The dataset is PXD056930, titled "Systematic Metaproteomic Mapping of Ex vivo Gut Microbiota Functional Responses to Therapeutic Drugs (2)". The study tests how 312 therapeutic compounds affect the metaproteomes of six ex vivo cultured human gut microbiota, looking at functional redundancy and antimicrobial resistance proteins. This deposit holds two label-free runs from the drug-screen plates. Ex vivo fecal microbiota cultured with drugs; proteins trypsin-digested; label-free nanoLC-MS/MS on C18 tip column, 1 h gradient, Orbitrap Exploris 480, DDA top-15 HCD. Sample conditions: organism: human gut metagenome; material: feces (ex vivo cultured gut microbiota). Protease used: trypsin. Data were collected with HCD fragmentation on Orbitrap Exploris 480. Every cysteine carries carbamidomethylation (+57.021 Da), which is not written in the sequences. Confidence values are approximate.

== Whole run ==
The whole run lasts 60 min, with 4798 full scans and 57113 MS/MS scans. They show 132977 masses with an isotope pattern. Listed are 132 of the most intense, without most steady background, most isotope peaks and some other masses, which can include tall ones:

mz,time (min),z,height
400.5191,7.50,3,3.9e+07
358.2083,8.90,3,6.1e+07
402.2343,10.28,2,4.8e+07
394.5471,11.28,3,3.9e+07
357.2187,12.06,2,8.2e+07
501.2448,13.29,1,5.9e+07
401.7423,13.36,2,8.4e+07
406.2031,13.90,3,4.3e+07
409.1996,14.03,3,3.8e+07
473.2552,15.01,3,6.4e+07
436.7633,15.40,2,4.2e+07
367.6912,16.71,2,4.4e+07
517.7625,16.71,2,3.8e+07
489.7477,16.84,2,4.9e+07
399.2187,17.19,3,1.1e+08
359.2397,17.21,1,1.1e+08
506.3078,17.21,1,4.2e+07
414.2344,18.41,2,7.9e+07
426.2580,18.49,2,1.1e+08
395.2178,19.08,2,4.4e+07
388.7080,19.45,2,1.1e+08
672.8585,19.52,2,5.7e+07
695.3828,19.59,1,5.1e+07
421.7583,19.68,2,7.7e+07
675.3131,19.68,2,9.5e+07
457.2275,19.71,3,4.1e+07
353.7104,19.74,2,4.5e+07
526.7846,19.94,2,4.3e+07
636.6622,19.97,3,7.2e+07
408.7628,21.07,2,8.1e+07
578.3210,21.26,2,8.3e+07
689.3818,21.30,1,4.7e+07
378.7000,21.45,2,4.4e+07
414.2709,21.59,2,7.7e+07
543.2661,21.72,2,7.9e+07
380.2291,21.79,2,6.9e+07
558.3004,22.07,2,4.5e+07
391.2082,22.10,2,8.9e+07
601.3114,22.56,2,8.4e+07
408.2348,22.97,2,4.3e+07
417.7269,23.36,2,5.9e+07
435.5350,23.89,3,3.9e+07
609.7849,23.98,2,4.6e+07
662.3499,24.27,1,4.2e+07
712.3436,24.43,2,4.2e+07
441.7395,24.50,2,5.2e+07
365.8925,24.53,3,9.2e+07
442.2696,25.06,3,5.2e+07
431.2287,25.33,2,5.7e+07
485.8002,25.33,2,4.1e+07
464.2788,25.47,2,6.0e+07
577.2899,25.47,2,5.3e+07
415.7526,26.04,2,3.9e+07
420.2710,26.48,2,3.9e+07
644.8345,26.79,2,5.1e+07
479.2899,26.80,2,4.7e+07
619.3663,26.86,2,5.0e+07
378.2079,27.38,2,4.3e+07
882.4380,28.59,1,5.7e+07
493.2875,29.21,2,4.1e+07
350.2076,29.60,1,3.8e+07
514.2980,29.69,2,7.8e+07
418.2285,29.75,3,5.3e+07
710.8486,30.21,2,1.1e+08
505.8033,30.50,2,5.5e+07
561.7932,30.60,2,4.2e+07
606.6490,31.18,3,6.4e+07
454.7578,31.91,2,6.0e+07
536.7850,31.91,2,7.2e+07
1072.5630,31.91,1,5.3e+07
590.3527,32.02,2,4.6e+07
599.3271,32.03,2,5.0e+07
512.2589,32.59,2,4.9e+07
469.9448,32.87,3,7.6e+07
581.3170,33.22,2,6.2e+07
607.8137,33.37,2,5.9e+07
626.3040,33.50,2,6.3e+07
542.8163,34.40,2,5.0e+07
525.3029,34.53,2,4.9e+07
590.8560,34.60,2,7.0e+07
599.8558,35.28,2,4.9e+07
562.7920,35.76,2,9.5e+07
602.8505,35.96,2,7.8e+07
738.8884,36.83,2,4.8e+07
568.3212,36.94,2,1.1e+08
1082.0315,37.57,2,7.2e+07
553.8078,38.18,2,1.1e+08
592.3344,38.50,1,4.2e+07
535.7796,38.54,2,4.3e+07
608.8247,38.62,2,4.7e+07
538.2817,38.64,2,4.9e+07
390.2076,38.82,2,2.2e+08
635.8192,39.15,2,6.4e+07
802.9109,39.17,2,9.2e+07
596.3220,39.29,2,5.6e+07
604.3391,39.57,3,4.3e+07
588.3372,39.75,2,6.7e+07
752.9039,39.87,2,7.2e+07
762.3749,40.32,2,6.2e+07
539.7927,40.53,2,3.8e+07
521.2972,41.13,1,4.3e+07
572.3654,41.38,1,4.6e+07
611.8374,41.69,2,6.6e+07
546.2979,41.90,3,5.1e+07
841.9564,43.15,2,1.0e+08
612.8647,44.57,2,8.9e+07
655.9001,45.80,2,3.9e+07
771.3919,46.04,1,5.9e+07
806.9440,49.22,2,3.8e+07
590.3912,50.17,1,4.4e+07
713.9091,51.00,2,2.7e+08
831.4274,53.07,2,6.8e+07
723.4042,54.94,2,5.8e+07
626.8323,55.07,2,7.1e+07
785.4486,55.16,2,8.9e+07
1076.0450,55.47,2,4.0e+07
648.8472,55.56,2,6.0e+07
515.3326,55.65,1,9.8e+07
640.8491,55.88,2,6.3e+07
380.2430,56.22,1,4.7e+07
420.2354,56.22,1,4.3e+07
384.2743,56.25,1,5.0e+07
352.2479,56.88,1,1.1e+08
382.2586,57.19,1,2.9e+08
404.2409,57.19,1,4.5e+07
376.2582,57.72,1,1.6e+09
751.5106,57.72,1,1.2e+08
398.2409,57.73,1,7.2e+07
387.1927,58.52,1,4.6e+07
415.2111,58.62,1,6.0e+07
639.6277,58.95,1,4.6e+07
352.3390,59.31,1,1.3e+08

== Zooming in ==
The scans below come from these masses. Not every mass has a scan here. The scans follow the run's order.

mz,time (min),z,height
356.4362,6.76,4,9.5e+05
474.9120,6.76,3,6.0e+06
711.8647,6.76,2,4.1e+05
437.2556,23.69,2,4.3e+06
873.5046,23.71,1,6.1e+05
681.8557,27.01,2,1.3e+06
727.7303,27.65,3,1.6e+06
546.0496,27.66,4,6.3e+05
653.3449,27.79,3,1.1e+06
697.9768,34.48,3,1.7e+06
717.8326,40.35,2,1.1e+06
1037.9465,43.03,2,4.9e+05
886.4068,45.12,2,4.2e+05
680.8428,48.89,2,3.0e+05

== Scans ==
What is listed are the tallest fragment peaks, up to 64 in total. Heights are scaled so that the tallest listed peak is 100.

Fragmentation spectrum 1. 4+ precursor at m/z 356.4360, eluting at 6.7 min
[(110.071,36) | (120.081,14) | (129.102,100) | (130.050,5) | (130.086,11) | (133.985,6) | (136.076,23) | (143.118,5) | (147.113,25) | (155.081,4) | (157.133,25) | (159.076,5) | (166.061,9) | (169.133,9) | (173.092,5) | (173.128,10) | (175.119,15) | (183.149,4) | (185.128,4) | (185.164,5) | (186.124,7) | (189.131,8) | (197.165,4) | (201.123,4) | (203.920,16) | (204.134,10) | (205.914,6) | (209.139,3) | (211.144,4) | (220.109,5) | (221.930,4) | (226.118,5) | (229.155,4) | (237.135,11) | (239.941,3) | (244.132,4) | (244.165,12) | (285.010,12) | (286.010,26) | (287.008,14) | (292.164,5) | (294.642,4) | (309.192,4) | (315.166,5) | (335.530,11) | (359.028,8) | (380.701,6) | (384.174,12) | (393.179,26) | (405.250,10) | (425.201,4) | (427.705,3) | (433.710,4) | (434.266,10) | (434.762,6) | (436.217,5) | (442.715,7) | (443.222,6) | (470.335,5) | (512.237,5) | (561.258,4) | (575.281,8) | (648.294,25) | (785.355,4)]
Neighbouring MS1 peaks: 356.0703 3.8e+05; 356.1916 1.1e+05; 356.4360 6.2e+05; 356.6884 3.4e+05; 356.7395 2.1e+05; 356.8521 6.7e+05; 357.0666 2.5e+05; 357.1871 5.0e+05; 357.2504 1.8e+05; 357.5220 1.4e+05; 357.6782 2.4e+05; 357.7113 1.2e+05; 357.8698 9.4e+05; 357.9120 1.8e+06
Peptide: KYIEEGKDQQGK
Match probability: 0.99
Close rivals: -
Labelled peaks:
147.113,y1
204.134,y2
575.281,y5
380.701,y7(2+)
292.164,b2
405.250,b3
129.102,y1-H2O
130.086,y1-NH3
186.124,y2-H2O
315.166,y3-NH3
443.222,y4-NH3
436.217,y8-H2O(2+)
136.076,immonium Y

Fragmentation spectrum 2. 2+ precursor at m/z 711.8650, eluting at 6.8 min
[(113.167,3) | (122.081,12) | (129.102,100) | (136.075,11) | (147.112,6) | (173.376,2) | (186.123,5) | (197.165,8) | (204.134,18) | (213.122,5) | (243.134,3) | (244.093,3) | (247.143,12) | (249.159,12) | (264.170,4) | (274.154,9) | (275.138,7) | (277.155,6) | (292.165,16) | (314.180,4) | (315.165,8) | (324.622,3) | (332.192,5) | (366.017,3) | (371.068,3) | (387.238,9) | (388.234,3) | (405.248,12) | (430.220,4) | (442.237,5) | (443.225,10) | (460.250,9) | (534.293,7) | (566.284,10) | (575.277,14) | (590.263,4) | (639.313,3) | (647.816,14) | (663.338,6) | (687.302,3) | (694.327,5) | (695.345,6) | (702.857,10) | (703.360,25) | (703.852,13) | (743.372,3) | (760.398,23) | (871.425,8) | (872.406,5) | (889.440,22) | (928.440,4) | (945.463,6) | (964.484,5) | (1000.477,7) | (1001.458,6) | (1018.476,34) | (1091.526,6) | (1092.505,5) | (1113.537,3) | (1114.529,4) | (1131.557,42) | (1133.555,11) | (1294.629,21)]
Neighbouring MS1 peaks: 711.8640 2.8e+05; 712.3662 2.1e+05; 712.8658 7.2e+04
The same neutral mass as scan 1, at another charge and at about the same time. The peaks in common include scan 1's b2, b3, y1, y2 and y5.
Peptide: KYIEEGKDQQGK
Match probability: 0.99
Close rivals: -
Labelled peaks:
147.112,y1
204.134,y2
332.192,y3
460.250,y4
575.277,y5
760.398,y7
889.440,y8
1018.476,y9
1131.557,y10
566.284,y10(2+)
1294.629,y11
647.816,y11(2+)
292.165,b2
405.248,b3
534.293,b4
663.338,b5
1091.526,b9
129.102,y1-H2O
186.123,y2-H2O
314.180,y3-H2O
315.165,y3-NH3
442.237,y4-H2O
443.225,y4-NH3
743.372,y7-NH3
871.425,y8-H2O
872.406,y8-NH3
1001.458,y9-NH3
1114.529,y10-NH3
274.154,b2-H2O
275.138,b2-NH3
387.238,b3-H2O
945.463,b8-H2O
264.170,a2
702.857,precursor-H2O(2+)
243.134,int(IE)
244.093,int(DQ)
249.159,int(YI-CO)
277.155,int(YI)
136.075,immonium Y

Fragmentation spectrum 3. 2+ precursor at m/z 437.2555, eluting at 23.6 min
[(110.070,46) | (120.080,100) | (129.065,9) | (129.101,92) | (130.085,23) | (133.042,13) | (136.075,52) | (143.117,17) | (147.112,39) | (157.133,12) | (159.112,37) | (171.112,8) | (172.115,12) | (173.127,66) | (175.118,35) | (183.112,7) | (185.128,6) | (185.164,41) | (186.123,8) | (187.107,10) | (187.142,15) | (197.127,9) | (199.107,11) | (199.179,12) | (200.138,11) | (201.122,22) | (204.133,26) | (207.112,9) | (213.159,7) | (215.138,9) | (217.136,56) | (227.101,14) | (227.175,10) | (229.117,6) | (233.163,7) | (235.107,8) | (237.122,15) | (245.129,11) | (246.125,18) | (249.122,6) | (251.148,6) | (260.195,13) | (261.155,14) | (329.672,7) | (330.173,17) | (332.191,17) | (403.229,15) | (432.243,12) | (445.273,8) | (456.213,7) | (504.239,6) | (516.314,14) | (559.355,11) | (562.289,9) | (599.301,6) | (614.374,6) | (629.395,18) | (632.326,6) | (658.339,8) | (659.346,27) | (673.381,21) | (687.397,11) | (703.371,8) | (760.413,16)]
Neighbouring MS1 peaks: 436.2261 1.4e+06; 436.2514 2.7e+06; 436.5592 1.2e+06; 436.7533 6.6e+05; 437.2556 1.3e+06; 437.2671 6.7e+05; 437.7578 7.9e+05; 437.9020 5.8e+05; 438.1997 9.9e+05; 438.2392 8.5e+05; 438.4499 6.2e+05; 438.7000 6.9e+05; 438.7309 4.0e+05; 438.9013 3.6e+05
Peptide: ISDLIAGGK
Match probability: 0.98
Close rivals: -
Labelled peaks:
147.112,y1
204.133,y2
261.155,y3
332.191,y4
445.273,y5
673.381,y7
760.413,y8
201.122,b2
129.101,y1-H2O
130.085,y1-NH3
186.123,y2-H2O
187.107,y2-NH3
183.112,b2-H2O
173.127,a2

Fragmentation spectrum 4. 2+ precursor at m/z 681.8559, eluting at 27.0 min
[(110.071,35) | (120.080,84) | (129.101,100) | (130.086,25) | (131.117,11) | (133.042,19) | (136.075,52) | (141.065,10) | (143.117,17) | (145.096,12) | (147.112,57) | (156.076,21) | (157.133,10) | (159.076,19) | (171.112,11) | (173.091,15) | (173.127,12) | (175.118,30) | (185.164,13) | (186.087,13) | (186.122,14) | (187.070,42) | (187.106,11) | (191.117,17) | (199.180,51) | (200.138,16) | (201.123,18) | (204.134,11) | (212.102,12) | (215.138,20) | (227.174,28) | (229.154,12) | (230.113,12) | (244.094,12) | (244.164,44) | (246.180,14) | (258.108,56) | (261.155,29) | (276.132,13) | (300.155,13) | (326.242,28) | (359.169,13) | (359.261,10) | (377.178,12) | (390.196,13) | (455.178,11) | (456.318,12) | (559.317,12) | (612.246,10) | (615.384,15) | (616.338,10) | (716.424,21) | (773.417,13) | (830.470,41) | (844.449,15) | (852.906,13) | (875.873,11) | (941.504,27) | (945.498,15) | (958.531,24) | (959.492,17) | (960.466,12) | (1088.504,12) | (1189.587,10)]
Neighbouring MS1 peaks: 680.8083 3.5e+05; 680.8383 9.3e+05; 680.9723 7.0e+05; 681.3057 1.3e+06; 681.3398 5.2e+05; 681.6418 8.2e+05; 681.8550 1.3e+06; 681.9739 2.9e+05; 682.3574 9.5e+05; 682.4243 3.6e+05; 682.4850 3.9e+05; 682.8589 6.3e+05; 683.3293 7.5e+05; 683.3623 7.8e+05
Peptide: ADAFQNTGAQLVK
Match probability: 0.99
Close rivals: -
Labelled peaks:
147.112,y1
246.180,y2
359.261,y3
615.384,y6
716.424,y7
830.470,y8
958.531,y9
187.070,b2
258.108,b3
129.101,y1-H2O
130.086,y1-NH3
229.154,y2-NH3
941.504,y9-NH3
159.076,a2
230.113,a3
120.080,immonium F

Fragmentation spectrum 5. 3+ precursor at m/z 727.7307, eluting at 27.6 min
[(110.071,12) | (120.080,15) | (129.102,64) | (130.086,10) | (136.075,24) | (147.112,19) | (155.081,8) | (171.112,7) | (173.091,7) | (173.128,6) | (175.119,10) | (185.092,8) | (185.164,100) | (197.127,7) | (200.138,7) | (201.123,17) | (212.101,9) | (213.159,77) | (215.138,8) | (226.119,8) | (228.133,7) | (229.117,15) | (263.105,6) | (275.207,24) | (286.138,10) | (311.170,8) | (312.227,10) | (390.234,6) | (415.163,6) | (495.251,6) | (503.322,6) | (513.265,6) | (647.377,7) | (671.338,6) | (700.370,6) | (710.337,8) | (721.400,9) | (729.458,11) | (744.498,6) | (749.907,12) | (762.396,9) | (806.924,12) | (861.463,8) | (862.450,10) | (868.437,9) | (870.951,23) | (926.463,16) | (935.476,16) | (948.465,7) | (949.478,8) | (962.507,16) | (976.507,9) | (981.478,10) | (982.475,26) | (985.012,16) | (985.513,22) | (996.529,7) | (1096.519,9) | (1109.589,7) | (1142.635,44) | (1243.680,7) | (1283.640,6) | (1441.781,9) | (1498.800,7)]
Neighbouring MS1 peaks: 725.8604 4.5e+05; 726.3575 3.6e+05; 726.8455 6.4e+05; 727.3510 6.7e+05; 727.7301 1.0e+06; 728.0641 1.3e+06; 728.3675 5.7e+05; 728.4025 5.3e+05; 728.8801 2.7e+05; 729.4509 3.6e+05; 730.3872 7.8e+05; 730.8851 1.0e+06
Peptide: VIVEGANGPTTPDADKILDKK
Match probability: 0.99
Close rivals: -
Labelled peaks:
147.112,y1
275.207,y2
390.234,y3
503.322,y4
744.498,y6
1142.635,y10
1243.680,y11
1441.781,y13
721.400,y13(2+)
1498.800,y14
749.907,y14(2+)
806.924,y15(2+)
870.951,y17(2+)
935.476,y18(2+)
985.012,y19(2+)
213.159,b2
312.227,b3
129.102,y1-H2O
130.086,y1-NH3
862.450,y17-NH3(2+)
926.463,y18-H2O(2+)
976.507,y19-NH3(2+)
185.164,a2
155.081,int(GP)
201.123,int(VE-CO)
229.117,int(VE)
286.138,int(VEG)
985.513,y19(2+) isotope

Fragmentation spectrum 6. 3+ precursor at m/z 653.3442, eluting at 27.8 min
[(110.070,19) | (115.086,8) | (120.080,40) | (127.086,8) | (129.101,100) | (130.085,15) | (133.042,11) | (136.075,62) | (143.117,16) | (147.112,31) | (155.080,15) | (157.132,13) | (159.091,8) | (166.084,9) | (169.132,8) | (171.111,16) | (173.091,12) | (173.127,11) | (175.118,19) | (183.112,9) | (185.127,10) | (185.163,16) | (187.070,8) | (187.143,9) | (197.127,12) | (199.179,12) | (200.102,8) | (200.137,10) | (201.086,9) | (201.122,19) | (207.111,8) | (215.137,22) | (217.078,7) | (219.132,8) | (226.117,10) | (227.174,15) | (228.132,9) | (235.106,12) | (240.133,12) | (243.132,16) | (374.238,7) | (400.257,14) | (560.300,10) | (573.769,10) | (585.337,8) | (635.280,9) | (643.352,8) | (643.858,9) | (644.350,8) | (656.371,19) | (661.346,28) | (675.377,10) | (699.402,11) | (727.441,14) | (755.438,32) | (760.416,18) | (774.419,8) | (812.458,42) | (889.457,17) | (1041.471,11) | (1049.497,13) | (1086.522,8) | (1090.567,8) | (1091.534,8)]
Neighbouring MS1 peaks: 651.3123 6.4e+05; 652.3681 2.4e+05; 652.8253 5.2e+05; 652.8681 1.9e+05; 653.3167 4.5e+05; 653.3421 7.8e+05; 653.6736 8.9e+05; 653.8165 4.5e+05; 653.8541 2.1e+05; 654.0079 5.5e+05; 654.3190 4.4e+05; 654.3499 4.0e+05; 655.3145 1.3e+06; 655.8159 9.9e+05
Peptide: TVRVEAVGPCEVTADNIK
Match probability: 0.90
Close rivals: -
Labelled peaks:
147.112,y1
374.238,y3
560.300,y5
661.346,y6
760.416,y7
889.457,y8
1049.497,y9
573.769,y10(2+)
201.122,b2
585.337,b5
656.371,b6
755.438,b7
812.458,b8
129.101,y1-H2O
130.085,y1-NH3
183.112,b2-H2O
173.127,a2
727.441,a7
228.132,int(AVG)
133.042,immonium C(cam)

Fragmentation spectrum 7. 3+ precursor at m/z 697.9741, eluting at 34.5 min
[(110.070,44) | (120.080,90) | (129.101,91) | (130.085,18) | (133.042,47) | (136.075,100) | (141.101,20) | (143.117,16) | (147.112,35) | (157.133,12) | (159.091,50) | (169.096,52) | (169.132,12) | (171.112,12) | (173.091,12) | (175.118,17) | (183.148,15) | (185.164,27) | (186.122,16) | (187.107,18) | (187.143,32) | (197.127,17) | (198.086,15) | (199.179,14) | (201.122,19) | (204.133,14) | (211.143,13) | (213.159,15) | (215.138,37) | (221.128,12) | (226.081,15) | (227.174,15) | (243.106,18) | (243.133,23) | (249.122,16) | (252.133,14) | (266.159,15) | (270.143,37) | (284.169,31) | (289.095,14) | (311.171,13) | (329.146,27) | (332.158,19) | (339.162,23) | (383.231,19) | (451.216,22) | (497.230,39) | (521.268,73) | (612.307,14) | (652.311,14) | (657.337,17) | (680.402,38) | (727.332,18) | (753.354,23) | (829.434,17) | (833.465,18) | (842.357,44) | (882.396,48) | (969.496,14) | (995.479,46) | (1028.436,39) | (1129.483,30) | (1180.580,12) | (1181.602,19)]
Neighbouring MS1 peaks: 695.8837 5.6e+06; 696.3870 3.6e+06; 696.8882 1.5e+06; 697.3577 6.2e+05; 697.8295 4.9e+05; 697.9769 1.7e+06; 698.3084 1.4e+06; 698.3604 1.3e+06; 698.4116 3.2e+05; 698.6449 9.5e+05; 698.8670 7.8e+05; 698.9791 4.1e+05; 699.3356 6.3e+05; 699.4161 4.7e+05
Peptide: QNLATFCQTWDDDNVHK
Match probability: 0.99
Close rivals: -
Labelled peaks:
147.112,y1
284.169,y2
612.307,y5
727.332,y6
842.357,y7
1028.436,y8
1129.483,y9
243.106,b2
129.101,y1-H2O
130.085,y1-NH3
266.159,y2-H2O
226.081,b2-NH3
339.162,b3-NH3
657.337,b6-H2O
329.146,int(DNV)
110.070,immonium H
120.080,immonium F
133.042,immonium C(cam)
159.091,immonium W

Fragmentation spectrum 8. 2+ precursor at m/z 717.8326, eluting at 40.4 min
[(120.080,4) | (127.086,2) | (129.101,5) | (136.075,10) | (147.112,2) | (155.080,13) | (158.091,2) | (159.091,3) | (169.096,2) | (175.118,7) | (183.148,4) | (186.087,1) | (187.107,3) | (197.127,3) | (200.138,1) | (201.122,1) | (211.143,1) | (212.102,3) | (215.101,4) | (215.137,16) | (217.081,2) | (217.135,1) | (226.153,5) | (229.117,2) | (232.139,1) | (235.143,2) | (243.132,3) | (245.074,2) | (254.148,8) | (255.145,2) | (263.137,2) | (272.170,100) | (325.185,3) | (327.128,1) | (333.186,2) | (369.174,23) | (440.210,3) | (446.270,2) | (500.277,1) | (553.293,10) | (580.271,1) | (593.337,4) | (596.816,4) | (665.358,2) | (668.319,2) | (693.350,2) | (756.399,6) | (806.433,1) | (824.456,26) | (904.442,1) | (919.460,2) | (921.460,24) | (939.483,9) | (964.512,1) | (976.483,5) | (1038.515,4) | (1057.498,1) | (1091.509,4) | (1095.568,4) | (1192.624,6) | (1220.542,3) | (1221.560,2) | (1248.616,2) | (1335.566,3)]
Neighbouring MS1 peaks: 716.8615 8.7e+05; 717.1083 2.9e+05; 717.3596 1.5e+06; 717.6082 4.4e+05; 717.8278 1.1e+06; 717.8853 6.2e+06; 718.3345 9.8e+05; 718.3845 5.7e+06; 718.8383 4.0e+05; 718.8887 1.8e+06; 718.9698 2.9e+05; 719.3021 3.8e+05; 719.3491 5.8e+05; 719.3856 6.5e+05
Peptide: VDEDGFYYITGR
Match probability: 0.90
Close rivals: -
Labelled peaks:
175.118,y1
232.139,y2
333.186,y3
446.270,y4
919.460,y7
976.483,y8
1091.509,y9
1220.542,y10
1335.566,y11
215.101,b2
158.091,y1-NH3
187.107,a2
120.080,immonium F
136.075,immonium Y

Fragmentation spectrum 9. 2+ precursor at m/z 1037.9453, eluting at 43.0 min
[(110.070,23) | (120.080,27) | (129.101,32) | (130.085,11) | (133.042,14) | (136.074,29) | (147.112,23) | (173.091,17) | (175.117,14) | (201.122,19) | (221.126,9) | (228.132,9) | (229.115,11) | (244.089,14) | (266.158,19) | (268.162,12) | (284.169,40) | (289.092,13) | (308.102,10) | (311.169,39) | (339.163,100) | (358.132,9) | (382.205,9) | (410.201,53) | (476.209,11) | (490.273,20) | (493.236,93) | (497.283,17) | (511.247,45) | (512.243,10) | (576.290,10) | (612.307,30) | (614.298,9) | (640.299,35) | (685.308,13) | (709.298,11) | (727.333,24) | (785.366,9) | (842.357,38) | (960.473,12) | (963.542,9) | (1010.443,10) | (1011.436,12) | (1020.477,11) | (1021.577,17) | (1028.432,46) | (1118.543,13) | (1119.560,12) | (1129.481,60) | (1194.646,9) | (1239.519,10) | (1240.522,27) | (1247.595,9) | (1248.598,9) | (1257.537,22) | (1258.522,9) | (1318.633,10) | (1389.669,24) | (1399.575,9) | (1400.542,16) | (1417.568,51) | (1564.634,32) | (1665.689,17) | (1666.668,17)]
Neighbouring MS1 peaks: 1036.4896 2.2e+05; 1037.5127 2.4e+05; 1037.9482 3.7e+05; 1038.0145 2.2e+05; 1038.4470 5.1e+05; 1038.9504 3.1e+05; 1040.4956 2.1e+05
Compared with scan 7, this peptide measures about 17.02 Da lighter. The peaks in common include that scan's y1, y2, y5, y6, y7, y8 and y9.
Peptide: [Gln->pyro-Glu]-QNLATFCQTWDDDNVHK
Match probability: 0.99
Close rivals: -
Labelled peaks:
147.112,y1
284.169,y2
497.283,y4
612.307,y5
727.333,y6
842.357,y7
1028.432,y8
1129.481,y9
1257.537,y10
1417.568,y11
1564.634,y12
1665.689,y13
339.163,b3
410.201,b4
511.247,b5
129.101,y1-H2O
130.085,y1-NH3
266.158,y2-H2O
1239.519,y10-H2O
1240.522,y10-NH3
1400.542,y11-NH3
493.236,b5-H2O
640.299,b6-H2O
311.169,a3
382.205,a4
173.091,int(AT)
228.132,int(NL)
289.092,int(CQ)
308.102,int(FC)
110.070,immonium H
120.080,immonium F
133.042,immonium C(cam)

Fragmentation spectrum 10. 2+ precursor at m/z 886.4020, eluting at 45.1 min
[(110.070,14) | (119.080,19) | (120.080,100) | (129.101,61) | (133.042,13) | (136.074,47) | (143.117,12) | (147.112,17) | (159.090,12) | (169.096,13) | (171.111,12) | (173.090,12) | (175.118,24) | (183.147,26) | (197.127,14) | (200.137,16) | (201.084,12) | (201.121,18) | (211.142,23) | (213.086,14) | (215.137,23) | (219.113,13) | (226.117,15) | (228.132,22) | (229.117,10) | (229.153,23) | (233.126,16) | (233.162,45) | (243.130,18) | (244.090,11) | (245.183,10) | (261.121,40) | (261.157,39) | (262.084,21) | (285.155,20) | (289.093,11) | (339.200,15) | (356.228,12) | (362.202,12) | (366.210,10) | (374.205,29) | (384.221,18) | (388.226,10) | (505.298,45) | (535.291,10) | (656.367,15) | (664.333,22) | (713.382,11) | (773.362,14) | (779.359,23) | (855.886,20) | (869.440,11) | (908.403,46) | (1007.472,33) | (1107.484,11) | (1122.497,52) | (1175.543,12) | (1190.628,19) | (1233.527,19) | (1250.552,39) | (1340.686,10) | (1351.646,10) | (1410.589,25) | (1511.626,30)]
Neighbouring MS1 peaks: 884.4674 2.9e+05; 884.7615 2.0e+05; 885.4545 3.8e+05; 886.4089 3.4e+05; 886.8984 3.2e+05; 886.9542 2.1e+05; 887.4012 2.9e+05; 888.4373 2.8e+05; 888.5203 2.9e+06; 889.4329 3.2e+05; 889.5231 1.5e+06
Peptide: FLTCQDVEDEFAAAR
Match probability: 0.99
Close rivals: -
Labelled peaks:
175.118,y1
388.226,y4
535.291,y5
664.333,y6
779.359,y7
908.403,y8
1007.472,y9
1122.497,y10
1250.552,y11
1410.589,y12
1511.626,y13
261.157,b2
362.202,b3
1233.527,y11-NH3
233.162,a2
120.080,immonium F
133.042,immonium C(cam)

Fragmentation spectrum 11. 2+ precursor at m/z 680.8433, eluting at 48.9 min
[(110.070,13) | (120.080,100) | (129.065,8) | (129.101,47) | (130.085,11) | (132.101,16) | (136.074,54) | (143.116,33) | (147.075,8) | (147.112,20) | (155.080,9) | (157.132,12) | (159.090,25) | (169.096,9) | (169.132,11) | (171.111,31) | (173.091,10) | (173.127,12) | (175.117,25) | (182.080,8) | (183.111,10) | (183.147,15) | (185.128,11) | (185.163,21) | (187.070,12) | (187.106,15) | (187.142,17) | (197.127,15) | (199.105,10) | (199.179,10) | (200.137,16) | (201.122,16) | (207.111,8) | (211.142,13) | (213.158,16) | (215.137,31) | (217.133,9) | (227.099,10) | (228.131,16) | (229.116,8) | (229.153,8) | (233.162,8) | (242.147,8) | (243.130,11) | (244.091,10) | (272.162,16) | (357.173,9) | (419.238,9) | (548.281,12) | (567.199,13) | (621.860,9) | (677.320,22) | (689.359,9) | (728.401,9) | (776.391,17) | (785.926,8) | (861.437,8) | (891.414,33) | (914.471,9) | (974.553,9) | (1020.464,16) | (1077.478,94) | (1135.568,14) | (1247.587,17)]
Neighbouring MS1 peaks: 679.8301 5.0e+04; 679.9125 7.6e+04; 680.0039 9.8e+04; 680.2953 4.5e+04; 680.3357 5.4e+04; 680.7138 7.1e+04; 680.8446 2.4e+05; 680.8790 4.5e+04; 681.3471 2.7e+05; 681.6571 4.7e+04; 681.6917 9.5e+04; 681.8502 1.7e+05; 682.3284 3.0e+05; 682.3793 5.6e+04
Peptide: LGIGEDVEEMLR
Match probability: 0.99
Close rivals: -
Labelled peaks:
175.117,y1
419.238,y3
548.281,y4
677.320,y5
776.391,y6
891.414,y7
1020.464,y8
1077.478,y9
1247.587,y11
171.111,b2
143.116,a2
228.131,int(GIG)
357.173,int(GIGE)

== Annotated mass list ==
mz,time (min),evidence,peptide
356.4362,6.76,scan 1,KYIEEGKDQQGK
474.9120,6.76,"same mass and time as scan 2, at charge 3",KYIEEGKDQQGK
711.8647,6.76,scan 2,KYIEEGKDQQGK
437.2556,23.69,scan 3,ISDLIAGGK
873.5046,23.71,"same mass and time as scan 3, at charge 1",ISDLIAGGK
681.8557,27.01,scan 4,ADAFQNTGAQLVK
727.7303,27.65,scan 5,VIVEGANGPTTPDADKILDKK
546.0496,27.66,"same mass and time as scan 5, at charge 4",VIVEGANGPTTPDADKILDKK
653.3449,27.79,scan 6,TVRVEAVGPCEVTADNIK
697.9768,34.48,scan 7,QNLATFCQTWDDDNVHK
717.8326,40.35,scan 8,VDEDGFYYITGR
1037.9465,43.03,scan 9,[Gln->pyro-Glu]-QNLATFCQTWDDDNVHK
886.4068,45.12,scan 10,FLTCQDVEDEFAAAR
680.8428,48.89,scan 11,LGIGEDVEEMLR